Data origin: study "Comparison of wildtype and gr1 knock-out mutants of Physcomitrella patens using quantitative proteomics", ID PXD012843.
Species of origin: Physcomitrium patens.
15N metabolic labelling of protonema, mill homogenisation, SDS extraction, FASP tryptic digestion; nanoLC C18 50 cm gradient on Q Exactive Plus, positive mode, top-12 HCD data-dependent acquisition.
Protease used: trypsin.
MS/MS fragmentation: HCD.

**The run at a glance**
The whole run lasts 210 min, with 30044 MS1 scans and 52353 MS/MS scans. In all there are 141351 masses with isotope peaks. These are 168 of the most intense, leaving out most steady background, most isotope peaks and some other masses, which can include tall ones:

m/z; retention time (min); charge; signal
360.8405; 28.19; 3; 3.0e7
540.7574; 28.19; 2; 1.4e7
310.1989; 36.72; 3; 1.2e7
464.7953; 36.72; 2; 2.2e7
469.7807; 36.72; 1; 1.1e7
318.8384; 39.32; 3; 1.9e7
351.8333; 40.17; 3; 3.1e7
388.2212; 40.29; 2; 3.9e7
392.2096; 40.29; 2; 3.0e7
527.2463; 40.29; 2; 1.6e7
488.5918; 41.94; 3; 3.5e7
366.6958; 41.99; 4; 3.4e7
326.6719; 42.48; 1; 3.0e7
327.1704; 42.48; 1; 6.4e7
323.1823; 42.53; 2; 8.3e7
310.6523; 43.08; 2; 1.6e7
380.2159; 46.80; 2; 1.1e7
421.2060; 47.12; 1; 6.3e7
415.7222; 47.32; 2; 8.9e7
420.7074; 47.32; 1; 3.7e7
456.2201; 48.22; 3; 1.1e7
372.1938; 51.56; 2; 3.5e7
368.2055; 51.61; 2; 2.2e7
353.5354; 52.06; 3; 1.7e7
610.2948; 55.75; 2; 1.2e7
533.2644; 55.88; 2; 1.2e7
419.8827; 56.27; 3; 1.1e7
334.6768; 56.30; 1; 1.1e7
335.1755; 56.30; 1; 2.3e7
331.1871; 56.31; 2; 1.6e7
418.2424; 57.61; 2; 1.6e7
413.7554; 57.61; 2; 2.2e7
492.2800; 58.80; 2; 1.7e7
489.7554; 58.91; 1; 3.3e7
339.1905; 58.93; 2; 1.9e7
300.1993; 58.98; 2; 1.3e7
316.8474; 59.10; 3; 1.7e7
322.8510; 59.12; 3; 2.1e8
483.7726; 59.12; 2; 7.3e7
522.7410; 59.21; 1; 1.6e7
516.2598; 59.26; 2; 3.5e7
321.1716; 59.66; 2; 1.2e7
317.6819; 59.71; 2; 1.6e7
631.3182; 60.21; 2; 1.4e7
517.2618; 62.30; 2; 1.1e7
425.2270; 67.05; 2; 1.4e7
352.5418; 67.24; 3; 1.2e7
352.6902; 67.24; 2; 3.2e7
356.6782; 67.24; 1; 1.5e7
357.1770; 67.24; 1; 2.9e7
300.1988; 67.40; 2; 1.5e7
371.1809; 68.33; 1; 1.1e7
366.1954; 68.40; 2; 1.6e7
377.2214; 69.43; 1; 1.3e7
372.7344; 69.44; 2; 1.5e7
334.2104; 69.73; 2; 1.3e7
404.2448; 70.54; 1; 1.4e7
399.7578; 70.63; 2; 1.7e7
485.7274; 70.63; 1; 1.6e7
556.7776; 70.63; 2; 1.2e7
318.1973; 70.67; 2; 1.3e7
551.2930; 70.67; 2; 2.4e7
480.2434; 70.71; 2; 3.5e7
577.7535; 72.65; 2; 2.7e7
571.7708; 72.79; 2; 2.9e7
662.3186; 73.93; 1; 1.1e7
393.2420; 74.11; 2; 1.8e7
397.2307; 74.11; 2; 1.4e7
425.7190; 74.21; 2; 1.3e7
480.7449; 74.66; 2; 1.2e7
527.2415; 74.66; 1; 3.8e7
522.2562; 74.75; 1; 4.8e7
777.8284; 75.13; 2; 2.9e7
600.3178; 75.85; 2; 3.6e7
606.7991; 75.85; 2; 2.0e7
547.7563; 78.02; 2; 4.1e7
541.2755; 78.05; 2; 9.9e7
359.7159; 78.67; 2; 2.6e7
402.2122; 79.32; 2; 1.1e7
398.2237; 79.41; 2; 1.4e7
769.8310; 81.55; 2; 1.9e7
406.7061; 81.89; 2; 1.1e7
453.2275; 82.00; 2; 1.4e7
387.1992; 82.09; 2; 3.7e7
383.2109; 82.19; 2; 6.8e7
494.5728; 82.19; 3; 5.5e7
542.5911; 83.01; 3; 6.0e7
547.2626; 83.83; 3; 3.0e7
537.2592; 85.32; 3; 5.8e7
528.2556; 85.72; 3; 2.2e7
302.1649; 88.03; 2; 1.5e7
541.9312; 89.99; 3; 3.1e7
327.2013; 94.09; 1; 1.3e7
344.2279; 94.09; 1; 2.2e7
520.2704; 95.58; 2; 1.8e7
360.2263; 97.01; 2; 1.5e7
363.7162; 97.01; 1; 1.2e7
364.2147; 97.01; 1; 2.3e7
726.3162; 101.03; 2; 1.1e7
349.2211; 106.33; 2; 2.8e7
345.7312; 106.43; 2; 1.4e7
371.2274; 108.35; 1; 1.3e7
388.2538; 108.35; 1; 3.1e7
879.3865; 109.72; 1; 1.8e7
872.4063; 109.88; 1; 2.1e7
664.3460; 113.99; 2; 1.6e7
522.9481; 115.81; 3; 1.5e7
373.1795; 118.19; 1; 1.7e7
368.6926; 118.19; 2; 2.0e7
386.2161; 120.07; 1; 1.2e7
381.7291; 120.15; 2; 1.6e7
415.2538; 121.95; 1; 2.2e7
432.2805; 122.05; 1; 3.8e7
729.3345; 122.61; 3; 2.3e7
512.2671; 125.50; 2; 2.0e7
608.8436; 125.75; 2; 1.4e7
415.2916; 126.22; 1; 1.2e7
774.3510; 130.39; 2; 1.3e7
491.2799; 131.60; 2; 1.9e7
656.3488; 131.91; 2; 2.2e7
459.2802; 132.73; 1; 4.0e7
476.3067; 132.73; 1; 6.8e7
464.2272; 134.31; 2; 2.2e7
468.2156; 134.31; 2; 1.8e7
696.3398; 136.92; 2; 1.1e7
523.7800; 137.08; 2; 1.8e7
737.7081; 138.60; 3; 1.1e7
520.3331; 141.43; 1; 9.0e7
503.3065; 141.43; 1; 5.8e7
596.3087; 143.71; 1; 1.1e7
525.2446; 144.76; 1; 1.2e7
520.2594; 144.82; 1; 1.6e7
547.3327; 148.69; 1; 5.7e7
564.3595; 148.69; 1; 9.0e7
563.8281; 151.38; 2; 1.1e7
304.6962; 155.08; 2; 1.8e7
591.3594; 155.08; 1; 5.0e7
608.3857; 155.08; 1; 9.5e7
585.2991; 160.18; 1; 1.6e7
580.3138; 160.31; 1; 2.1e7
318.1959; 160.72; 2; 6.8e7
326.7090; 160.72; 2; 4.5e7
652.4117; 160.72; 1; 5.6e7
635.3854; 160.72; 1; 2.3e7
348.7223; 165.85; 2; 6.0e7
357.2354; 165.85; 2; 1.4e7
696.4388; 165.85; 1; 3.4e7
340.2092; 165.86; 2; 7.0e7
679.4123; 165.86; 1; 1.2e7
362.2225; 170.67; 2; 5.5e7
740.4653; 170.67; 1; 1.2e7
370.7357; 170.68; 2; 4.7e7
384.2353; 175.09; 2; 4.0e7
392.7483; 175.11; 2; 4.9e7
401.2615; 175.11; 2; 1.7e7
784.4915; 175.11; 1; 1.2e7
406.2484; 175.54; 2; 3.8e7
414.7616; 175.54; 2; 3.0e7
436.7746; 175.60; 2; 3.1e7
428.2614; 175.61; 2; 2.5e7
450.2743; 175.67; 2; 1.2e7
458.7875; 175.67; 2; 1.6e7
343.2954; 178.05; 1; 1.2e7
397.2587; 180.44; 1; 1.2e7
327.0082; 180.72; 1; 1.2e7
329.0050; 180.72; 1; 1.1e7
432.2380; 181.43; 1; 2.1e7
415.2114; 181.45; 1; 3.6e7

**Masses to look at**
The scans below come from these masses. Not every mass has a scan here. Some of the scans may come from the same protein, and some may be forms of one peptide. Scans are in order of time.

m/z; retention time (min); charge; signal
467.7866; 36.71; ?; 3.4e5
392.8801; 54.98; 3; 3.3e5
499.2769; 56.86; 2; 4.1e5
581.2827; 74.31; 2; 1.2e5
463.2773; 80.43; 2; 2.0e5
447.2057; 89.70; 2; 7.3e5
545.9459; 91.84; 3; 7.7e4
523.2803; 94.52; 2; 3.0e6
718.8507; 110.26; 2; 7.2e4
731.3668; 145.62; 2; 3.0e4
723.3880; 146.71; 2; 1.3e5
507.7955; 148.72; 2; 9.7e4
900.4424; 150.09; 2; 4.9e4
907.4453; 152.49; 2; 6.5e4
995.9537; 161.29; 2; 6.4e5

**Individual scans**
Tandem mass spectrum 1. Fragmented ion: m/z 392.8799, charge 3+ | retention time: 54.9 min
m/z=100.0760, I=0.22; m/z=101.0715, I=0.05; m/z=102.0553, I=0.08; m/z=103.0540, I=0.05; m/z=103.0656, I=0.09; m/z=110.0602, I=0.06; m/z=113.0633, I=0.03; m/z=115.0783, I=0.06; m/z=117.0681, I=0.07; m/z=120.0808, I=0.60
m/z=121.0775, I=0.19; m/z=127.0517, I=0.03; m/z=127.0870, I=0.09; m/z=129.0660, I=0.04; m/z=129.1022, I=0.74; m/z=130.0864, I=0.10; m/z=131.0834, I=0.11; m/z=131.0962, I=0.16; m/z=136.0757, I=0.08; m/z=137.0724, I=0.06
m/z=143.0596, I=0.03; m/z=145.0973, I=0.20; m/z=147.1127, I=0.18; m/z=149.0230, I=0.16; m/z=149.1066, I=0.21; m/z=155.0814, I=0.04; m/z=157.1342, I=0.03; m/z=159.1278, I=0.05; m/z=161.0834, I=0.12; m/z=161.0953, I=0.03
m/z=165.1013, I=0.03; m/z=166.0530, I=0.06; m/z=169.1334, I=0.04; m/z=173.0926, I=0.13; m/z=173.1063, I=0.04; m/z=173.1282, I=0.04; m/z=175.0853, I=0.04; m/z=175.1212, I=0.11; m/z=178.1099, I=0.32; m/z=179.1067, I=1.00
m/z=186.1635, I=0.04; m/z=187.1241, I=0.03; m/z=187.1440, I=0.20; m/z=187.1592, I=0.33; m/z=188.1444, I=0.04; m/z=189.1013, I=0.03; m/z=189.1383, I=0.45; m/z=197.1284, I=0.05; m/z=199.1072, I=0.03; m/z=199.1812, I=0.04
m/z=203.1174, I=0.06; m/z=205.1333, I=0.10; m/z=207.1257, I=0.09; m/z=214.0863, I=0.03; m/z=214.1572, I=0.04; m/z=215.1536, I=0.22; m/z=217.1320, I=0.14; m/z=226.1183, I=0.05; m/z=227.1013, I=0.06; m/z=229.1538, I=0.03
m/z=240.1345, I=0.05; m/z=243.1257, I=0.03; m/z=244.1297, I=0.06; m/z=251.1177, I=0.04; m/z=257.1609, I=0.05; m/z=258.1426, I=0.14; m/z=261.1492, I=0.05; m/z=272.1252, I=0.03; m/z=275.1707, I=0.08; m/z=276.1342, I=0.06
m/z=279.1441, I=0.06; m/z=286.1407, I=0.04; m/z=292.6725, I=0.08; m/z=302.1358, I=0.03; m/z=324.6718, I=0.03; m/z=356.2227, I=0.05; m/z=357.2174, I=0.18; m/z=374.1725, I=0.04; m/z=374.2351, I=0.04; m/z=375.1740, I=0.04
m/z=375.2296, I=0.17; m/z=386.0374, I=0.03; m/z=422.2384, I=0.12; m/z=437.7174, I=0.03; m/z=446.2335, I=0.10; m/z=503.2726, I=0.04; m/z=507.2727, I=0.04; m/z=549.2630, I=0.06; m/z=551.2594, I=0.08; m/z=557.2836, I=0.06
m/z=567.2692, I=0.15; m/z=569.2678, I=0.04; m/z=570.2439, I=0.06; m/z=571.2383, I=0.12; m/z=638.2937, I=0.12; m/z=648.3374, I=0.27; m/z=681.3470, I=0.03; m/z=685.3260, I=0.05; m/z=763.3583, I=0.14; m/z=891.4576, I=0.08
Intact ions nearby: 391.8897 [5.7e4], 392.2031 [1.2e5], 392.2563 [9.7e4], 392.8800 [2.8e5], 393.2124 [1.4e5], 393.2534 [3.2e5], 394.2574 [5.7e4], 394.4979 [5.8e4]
Interpretation: ATIKDPEFQK
Chance of being right: 99%
Protein: Tryptophan synthase (LOC112273855, A0A7I4C9R9)
Marked peaks:
mz,ion
101.0715,immonium Q
102.0553,immonium E
120.0808,immonium F
129.1022,y1-H2O
130.0864,y1-NH3
145.0973,a2
147.1127,y1
155.0814,b2-H2O
173.0926,b2
257.1609,y2-H2O
258.1426,y2-NH3
275.1707,y2
324.6718,y5^2+
374.1725,internal PEF
422.2384,y3
437.7174,y7-NH3^2+
446.2335,y7^2+
648.3374,y5
763.3583,y6
891.4576,y7

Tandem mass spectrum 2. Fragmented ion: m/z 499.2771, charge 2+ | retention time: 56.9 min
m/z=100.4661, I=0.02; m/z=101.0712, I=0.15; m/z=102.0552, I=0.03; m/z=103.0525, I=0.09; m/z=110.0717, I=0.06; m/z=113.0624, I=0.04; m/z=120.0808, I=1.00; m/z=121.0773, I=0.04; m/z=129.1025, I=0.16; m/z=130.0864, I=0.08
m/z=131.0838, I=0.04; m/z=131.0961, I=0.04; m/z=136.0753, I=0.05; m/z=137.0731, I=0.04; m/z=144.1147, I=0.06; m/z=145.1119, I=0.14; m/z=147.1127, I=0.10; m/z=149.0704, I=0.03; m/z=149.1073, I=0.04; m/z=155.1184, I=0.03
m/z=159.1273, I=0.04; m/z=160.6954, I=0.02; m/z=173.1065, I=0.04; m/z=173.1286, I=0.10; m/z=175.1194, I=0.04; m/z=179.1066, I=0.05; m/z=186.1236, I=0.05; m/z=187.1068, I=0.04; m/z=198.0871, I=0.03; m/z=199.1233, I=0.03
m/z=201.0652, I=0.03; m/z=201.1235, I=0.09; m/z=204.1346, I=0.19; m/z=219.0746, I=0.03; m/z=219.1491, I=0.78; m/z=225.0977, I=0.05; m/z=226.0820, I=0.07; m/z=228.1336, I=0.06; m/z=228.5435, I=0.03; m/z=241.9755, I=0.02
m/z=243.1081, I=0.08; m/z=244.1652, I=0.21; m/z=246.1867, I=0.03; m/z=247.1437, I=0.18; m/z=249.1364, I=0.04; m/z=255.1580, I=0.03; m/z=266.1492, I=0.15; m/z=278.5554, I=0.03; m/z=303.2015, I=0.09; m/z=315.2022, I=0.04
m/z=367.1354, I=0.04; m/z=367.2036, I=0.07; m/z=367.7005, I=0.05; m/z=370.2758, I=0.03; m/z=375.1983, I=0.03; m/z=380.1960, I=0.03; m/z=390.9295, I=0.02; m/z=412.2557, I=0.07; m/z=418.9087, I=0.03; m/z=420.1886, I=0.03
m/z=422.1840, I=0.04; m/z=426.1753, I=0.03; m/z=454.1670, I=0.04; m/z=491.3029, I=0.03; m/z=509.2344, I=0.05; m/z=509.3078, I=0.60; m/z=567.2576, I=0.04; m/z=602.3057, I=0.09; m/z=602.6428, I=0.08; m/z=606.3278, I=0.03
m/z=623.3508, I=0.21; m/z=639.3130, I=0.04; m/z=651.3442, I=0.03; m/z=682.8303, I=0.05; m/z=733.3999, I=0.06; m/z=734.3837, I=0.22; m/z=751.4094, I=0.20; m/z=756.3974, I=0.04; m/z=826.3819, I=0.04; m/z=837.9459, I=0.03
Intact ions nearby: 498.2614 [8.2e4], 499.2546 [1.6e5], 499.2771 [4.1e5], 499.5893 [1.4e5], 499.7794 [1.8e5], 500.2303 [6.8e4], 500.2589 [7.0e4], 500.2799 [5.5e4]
Interpretation: FVQNPPAPK
Chance of being right: 99%
Protein: Malate dehydrogenase (LOC112288564, A9S0Q4)
Marked peaks:
mz,ion
101.0712,immonium Q
120.0808,immonium F
129.1025,y1-H2O
130.0864,y1-NH3
147.1127,y1
219.1491,a2
228.1336,internal VQ
243.1081,internal QN
244.1652,y2
247.1437,b2
255.1580,y5^2+
266.1492,internal PPA
315.2022,y3
375.1983,b3
412.2557,y4
509.3078,y5
606.3278,y6-NH3
623.3508,y6
734.3837,y7-NH3
751.4094,y7

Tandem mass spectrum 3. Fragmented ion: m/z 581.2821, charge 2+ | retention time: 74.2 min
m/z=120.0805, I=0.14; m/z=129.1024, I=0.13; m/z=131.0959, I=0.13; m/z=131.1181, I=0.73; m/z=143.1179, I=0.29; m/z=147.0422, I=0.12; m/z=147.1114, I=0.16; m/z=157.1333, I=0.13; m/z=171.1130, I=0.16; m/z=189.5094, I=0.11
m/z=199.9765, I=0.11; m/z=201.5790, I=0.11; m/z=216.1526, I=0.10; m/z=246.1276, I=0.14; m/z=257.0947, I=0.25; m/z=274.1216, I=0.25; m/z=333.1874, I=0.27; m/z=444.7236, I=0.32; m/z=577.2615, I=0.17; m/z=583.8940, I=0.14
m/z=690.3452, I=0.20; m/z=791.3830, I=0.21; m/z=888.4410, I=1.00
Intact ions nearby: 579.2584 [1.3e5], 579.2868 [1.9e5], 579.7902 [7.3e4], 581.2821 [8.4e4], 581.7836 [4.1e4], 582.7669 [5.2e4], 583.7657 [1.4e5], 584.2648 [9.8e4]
Interpretation: LC(cam)PTLEDGTR
Chance of being right: 99%
Protein: Tryptophan synthase (LOC112273855, A0A7I4C9R9)
Marked peaks:
mz,ion
246.1276,a2
274.1216,b2
333.1874,y3
444.7236,y8^2+
577.2615,y5
690.3452,y6
791.3830,y7
888.4410,y8

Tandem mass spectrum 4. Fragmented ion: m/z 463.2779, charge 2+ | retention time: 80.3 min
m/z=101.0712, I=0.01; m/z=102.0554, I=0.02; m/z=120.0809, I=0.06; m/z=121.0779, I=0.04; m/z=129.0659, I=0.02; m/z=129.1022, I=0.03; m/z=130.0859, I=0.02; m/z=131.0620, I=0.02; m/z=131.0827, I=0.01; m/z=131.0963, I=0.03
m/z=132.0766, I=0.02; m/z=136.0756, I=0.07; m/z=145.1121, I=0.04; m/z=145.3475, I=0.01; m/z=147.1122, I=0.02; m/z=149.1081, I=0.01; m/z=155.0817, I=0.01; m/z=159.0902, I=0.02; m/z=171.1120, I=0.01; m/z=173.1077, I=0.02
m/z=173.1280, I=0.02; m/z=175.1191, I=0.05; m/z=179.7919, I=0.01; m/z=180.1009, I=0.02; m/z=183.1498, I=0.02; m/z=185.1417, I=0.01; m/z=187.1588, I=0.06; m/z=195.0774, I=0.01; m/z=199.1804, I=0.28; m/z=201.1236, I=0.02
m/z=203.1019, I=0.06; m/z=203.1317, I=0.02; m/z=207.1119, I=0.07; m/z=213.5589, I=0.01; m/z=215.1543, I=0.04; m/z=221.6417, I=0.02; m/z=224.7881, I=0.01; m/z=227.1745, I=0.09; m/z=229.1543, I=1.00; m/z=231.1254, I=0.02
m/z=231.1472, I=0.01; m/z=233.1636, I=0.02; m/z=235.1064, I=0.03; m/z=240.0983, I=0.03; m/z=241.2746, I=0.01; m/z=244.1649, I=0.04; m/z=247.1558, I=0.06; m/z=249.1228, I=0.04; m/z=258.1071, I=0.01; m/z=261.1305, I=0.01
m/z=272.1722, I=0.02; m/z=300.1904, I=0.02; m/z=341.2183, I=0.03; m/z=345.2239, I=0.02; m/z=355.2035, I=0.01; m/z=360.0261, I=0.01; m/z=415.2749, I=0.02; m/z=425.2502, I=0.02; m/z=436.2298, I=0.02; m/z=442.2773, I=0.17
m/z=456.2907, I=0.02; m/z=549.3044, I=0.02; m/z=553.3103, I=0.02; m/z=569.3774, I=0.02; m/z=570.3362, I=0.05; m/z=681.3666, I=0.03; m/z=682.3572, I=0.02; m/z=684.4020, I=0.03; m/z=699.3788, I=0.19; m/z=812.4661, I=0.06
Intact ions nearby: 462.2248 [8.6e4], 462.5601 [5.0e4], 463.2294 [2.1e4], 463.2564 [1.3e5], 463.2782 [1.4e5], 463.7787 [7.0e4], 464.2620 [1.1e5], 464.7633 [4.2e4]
Interpretation: LLEQPGIR
Chance of being right: 99%
Protein: Isocitrate lyase (LOC112279180, A0A7I4D678)
Marked peaks:
mz,ion
101.0712,immonium Q
102.0554,immonium E
175.1191,y1
199.1804,a2
221.6417,y4^2+
227.1745,b2
345.2239,y3
425.2502,y4-NH3
442.2773,y4
553.3103,y5-NH3
570.3362,y5
681.3666,y6-H2O
682.3572,y6-NH3
699.3788,y6
812.4661,y7

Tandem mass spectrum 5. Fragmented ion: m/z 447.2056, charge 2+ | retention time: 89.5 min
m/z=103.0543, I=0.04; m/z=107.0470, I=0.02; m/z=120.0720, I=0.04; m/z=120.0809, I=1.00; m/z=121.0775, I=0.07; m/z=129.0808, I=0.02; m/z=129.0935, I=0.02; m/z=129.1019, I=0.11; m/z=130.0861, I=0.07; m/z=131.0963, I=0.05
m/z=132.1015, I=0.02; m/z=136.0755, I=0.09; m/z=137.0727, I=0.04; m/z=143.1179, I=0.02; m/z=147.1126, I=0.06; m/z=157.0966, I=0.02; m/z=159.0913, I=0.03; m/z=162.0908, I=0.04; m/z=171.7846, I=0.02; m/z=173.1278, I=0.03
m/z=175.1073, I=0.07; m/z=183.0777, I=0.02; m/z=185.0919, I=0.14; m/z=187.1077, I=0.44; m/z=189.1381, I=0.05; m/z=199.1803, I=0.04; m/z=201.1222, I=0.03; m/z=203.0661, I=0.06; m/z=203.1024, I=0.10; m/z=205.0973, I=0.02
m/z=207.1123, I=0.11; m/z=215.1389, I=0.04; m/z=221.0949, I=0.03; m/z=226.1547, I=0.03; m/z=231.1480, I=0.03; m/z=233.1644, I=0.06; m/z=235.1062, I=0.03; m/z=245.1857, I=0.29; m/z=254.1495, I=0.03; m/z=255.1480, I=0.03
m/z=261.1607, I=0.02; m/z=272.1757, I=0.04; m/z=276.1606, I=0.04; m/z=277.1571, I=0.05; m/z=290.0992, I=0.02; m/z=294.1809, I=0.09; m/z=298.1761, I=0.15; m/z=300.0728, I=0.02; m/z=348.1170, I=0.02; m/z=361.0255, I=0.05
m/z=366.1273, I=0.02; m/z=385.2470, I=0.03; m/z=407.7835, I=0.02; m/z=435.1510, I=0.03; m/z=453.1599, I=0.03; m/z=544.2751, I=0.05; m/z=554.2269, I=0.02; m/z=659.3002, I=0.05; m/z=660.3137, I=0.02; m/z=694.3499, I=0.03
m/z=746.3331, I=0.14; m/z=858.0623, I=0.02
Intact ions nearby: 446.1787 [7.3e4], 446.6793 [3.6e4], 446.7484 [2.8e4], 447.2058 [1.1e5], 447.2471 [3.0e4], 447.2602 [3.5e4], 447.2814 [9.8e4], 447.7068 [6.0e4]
Interpretation: FSDSYFK
Chance of being right: 98%
Protein: 60S ribosomal protein L6 (LOC112289157, A9S9Y8)
Marked peaks:
mz,ion
120.0809,immonium F
129.1019,y1-H2O
130.0861,y1-NH3
136.0755,immonium Y
147.1126,y1
207.1123,a2
235.1062,b2
277.1571,y2-NH3
290.0992,internal SDS
294.1809,y2
348.1170,internal DSY-H2O
366.1273,internal DSY
453.1599,internal SDSY
544.2751,y4
659.3002,y5
746.3331,y6

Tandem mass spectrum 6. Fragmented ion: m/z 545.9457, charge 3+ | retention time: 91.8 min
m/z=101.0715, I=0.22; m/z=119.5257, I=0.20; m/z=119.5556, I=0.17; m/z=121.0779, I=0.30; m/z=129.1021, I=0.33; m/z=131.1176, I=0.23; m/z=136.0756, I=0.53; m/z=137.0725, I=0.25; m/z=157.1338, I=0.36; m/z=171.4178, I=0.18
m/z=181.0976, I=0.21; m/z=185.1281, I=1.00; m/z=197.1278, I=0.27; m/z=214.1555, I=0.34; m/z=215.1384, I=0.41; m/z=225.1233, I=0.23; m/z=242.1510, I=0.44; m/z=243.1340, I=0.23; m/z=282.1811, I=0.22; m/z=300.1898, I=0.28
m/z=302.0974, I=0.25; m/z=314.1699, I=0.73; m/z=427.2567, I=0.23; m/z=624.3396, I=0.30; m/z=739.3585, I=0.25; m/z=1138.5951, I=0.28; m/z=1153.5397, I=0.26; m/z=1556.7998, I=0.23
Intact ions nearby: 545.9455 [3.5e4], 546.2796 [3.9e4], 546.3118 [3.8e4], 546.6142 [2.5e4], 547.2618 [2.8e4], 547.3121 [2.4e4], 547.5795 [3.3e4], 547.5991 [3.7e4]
Interpretation: LQQIIDDADDYKAK
Chance of being right: 90%
Protein: Uncharacterized protein (LOC112288613, A0A2K1JUT6)
Marked peaks:
mz,ion
101.0715,immonium Q
129.1021,y1-H2O
136.0756,immonium Y
214.1555,a2
225.1233,b2-NH3
242.1510,b2
302.0974,internal DDA
624.3396,y5
739.3585,y6
1153.5397,y10

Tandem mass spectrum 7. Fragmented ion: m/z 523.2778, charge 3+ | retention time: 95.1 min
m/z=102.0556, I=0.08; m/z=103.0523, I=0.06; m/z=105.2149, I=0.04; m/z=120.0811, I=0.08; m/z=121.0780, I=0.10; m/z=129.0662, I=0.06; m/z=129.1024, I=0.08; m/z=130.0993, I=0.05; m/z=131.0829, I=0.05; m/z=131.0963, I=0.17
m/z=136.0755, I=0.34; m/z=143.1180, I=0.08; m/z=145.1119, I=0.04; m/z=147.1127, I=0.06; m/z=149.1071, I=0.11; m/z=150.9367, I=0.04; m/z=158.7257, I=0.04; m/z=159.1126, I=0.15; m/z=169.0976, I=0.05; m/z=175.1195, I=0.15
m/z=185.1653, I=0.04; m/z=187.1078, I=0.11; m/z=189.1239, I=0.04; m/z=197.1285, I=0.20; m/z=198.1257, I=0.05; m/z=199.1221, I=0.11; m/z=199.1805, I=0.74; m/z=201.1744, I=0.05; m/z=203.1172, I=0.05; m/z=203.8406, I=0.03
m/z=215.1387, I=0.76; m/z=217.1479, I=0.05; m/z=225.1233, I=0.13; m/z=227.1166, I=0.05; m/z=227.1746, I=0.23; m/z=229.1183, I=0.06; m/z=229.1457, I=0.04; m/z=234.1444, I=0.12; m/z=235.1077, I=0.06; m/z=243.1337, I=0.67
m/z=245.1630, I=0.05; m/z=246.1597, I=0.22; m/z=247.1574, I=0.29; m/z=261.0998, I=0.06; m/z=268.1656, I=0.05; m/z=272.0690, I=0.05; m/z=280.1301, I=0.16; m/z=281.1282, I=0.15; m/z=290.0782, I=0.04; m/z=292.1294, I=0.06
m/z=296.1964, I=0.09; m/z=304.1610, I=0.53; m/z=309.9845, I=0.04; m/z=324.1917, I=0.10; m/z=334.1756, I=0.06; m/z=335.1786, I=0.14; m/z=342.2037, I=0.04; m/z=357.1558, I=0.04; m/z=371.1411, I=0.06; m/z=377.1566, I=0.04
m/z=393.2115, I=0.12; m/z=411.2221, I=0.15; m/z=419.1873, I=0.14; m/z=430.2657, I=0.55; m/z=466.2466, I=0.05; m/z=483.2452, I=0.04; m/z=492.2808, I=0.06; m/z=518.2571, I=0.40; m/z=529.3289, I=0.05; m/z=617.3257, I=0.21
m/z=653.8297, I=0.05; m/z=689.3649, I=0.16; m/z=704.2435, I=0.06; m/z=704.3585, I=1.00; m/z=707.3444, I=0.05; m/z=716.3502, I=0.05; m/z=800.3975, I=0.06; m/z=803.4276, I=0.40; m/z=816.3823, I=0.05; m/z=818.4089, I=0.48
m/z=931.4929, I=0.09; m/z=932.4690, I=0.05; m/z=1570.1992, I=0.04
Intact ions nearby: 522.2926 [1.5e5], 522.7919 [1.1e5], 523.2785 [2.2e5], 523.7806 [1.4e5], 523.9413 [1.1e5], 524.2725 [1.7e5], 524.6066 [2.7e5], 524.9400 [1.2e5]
Interpretation: unknown

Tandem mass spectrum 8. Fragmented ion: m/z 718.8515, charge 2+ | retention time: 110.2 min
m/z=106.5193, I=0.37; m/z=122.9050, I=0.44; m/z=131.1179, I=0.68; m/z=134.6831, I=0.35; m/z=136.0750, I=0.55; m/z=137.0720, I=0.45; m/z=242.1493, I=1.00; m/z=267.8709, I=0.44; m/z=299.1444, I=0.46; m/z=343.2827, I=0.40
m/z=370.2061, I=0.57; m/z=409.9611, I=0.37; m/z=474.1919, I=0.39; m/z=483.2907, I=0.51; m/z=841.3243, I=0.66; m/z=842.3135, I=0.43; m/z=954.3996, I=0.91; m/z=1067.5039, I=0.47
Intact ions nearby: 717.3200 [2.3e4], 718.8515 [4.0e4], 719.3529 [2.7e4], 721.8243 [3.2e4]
Interpretation: LQQIIDDADDYK
Chance of being right: 90%
Protein: Uncharacterized protein (LOC112288613, A0A2K1JUT6)
Marked peaks:
mz,ion
136.0750,immonium Y
242.1493,b2
370.2061,b3
483.2907,b4
841.3243,y7
954.3996,y8
1067.5039,y9

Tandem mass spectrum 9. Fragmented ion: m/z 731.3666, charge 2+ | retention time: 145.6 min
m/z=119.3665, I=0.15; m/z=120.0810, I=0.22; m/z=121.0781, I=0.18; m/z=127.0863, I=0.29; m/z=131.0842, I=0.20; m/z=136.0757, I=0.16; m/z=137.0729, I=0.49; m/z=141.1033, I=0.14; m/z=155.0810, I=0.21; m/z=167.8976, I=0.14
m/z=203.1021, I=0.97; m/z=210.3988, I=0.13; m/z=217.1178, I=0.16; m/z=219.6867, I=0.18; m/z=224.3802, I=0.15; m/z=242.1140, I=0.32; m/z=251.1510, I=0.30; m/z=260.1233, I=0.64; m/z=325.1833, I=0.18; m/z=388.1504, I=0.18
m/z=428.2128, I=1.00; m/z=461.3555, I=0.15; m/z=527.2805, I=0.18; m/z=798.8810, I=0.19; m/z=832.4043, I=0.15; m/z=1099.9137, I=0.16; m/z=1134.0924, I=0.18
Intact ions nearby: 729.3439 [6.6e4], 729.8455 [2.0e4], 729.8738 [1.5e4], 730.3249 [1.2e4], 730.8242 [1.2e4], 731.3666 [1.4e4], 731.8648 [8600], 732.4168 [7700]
Interpretation: YATGNDIISVPAGPS
Chance of being right: 90%
Protein: Phytocyanin domain-containing protein (LOC112279538, A0A2K1KVZ2)
Marked peaks:
mz,ion
127.0863,internal GP-CO
136.0757,immonium Y
155.0810,internal GP
203.1021,y2
242.1140,y3-H2O
260.1233,y3
428.2128,y5
527.2805,y6

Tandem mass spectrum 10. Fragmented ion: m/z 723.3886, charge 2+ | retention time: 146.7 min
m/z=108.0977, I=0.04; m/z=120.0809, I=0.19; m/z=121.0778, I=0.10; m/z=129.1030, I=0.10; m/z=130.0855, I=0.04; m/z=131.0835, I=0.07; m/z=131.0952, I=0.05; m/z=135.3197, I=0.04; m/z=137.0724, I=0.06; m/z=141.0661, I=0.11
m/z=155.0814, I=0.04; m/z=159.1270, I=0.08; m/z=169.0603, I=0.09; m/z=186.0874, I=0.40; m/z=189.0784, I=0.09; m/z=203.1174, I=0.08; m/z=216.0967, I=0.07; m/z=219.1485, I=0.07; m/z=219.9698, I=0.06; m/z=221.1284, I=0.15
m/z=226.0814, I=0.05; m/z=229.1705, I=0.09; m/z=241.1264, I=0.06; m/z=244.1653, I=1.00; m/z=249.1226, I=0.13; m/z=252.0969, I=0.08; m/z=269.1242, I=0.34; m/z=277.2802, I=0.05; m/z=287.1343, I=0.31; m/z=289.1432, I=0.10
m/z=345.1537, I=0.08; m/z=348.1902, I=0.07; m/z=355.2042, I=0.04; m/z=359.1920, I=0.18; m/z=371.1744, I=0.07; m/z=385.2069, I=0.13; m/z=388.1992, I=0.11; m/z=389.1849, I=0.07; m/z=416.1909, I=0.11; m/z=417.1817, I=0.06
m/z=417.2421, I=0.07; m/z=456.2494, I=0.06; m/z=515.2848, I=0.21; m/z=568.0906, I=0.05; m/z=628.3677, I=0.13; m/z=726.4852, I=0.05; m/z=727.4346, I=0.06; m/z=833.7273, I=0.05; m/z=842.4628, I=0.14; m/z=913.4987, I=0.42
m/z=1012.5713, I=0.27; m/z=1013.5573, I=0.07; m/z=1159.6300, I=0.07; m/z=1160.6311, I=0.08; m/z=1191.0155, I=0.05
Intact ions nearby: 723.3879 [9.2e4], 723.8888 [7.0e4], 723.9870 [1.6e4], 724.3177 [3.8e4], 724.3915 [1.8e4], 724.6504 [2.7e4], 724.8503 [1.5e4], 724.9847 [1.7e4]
Interpretation: ANTFVADVIGVDPK
Chance of being right: 99%
Protein: Malate dehydrogenase (LOC112288564, A9S0Q4)
Marked peaks:
mz,ion
120.0809,immonium F
129.1030,y1-H2O
130.0855,y1-NH3
169.0603,b2-NH3
186.0874,b2
216.0967,internal NT
221.1284,internal TF-CO
244.1653,y2
249.1226,internal TF
269.1242,b3-H2O
287.1343,b3
348.1902,internal TFV
359.1920,y3
385.2069,internal VADV
416.1909,b4-H2O
417.1817,b4-NH3
515.2848,y5
628.3677,y6
727.4346,y7
842.4628,y8
913.4987,y9
1012.5713,y10
1159.6300,y11
1160.6311,y11 13C

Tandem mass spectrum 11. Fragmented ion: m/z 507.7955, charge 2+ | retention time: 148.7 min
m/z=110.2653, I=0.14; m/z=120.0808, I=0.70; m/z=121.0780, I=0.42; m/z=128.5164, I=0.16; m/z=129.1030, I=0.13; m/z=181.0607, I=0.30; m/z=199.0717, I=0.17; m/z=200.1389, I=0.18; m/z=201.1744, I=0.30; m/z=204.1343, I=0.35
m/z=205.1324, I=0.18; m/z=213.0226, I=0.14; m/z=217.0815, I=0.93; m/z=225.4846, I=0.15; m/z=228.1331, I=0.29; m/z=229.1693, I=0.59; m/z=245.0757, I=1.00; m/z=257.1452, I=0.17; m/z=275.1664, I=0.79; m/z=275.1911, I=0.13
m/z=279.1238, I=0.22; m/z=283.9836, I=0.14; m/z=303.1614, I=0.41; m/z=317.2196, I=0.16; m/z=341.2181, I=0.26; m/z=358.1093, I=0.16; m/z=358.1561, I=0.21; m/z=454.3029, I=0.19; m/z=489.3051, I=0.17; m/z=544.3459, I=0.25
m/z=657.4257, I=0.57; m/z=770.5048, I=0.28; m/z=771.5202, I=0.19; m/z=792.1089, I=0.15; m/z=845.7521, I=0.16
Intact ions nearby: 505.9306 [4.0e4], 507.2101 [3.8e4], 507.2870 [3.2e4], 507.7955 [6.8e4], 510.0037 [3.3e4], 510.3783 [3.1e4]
Interpretation: DEIINLLGK
Chance of being right: 99%
Protein: Clp R domain-containing protein (LOC112294945, A0A2K1J1L4)
Marked peaks:
mz,ion
129.1030,y1-H2O
204.1343,y2
217.0815,a2
245.0757,b2
317.2196,y3
341.2181,internal IIN
358.1561,b3
454.3029,internal IINL
544.3459,y5
657.4257,y6
770.5048,y7

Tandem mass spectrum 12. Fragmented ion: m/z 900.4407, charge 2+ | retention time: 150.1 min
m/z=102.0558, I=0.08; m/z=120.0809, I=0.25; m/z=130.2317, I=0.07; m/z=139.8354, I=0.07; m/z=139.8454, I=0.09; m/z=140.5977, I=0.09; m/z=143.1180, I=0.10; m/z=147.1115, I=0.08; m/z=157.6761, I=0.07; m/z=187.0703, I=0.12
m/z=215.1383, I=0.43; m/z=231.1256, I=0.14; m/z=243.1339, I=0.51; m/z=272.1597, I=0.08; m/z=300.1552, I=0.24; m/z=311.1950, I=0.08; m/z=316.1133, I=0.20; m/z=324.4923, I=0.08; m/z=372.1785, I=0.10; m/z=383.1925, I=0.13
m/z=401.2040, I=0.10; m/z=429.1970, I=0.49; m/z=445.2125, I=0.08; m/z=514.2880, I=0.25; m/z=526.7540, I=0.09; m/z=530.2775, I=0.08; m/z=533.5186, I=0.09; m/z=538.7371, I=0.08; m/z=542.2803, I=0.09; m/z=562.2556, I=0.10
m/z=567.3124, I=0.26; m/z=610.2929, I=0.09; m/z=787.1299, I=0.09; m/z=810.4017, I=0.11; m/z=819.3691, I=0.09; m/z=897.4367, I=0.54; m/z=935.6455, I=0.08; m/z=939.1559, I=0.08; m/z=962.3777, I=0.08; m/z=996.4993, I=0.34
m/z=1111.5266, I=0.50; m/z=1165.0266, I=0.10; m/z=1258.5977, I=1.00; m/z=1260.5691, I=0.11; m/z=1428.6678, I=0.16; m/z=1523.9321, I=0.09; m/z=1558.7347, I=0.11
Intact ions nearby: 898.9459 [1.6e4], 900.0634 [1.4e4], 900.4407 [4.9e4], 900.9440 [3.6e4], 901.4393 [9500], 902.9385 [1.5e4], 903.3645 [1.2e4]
Interpretation: IEEGIFDVSNESYGIK
Chance of being right: 99%
Protein: a variant or close relative of Uncharacterized protein (LOC112282313, A9SC62)
Marked peaks:
mz,ion
102.0558,immonium E
120.0809,immonium F
147.1115,y1
187.0703,internal EG
215.1383,a2
243.1339,b2
300.1552,internal EGI
316.1133,internal EEG
372.1785,b3
401.2040,a4
429.1970,b4
514.2880,a5
542.2803,b5
567.3124,y5
810.4017,y7
897.4367,y8
996.4993,y9
1111.5266,y10
1258.5977,y11

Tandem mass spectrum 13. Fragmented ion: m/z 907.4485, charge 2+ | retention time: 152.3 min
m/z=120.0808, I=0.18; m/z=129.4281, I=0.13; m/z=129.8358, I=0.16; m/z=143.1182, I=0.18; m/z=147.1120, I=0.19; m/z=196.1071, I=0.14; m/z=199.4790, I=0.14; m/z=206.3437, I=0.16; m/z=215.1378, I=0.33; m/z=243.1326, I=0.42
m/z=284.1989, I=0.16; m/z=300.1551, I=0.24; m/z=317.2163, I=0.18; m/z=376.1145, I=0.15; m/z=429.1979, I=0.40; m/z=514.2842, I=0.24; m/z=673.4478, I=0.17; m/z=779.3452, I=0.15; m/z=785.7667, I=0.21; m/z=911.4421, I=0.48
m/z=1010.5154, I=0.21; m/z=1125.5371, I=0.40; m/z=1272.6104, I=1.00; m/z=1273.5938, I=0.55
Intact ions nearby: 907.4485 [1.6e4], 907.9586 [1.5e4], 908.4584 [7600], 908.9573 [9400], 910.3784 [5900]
Interpretation: IEEGIFDVSNETYGIK
Chance of being right: 99%
Protein: Uncharacterized protein (LOC112282313, A9SC62)
Marked peaks:
mz,ion
120.0808,immonium F
147.1120,y1
215.1378,a2
243.1326,b2
300.1551,internal EGI
317.2163,y3
429.1979,b4
911.4421,y8
1010.5154,y9
1125.5371,y10
1272.6104,y11

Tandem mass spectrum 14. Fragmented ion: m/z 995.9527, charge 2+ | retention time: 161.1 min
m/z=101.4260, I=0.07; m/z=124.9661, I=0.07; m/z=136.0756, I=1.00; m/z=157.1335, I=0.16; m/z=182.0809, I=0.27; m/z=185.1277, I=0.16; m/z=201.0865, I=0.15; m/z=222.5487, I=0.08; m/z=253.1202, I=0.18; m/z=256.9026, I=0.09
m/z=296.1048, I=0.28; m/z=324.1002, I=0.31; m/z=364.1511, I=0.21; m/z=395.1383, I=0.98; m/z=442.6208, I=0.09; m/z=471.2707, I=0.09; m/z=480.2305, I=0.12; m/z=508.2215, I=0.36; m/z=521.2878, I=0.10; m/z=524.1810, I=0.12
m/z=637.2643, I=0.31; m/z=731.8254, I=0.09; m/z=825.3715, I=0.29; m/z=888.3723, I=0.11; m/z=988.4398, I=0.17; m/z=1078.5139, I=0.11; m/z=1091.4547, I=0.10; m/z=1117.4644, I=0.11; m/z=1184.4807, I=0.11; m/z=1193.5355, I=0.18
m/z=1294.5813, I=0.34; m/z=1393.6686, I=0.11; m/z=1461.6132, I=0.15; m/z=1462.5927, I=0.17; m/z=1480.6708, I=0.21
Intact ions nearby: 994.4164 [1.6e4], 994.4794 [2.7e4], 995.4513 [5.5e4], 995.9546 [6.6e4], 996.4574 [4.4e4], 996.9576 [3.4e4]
Interpretation: AEYFSVTDDEALEAFQR
Chance of being right: 99%
Protein: Tryptophan synthase (LOC112273855, A0A7I4C9R9)
Marked peaks:
mz,ion
136.0756,immonium Y
201.0865,b2
364.1511,b3
521.2878,y4
1078.5139,y9
1193.5355,y10
1294.5813,y11
1393.6686,y12
1480.6708,y13

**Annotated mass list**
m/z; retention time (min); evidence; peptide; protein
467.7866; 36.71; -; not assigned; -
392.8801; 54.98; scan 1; ATIKDPEFQK; Tryptophan synthase (A0A7I4C9R9)
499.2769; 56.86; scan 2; FVQNPPAPK; Malate dehydrogenase (A9S0Q4)
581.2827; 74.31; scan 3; LC(cam)PTLEDGTR; Tryptophan synthase (A0A7I4C9R9)
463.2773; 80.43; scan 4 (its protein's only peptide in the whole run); LLEQPGIR; Isocitrate lyase (A0A7I4D678) (rests on one peptide)
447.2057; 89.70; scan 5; FSDSYFK; 60S ribosomal protein L6 (A9S9Y8)
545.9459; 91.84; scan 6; LQQIIDDADDYKAK; Uncharacterized protein (A0A2K1JUT6)
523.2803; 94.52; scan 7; not assigned; -
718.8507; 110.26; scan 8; LQQIIDDADDYK; Uncharacterized protein (A0A2K1JUT6)
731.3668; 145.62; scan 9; YATGNDIISVPAGPS; Phytocyanin domain-containing protein (A0A2K1KVZ2)
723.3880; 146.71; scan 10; ANTFVADVIGVDPK; Malate dehydrogenase (A9S0Q4)
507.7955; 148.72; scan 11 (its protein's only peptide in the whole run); DEIINLLGK; Clp R domain-containing protein (A0A2K1J1L4) (rests on one peptide)
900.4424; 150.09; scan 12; IEEGIFDVSNESYGIK; a variant or close relative of Uncharacterized protein (A9SC62)
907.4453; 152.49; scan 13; IEEGIFDVSNETYGIK; Uncharacterized protein (A9SC62)
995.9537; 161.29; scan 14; AEYFSVTDDEALEAFQR; Tryptophan synthase (A0A7I4C9R9)

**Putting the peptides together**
- Scans 1, 3 and 14: 3 peptides of Tryptophan synthase (LOC112273855, A0A7I4C9R9). These scans cover residues 134-143, 427-443 and 466-475 of its 499 residues.
- Scans 2 and 10: 2 peptides of Malate dehydrogenase (LOC112288564, A9S0Q4). These scans cover residues 196-209 and 352-360 of its 361 residues.
- Scans 6 and 8: 2 peptides of Uncharacterized protein (LOC112288613, A0A2K1JUT6). These scans cover residues 162-175 of its 344 residues.
- Scans 12 and 13: 2 peptides of Uncharacterized protein (LOC112282313, A9SC62) or of its close relatives.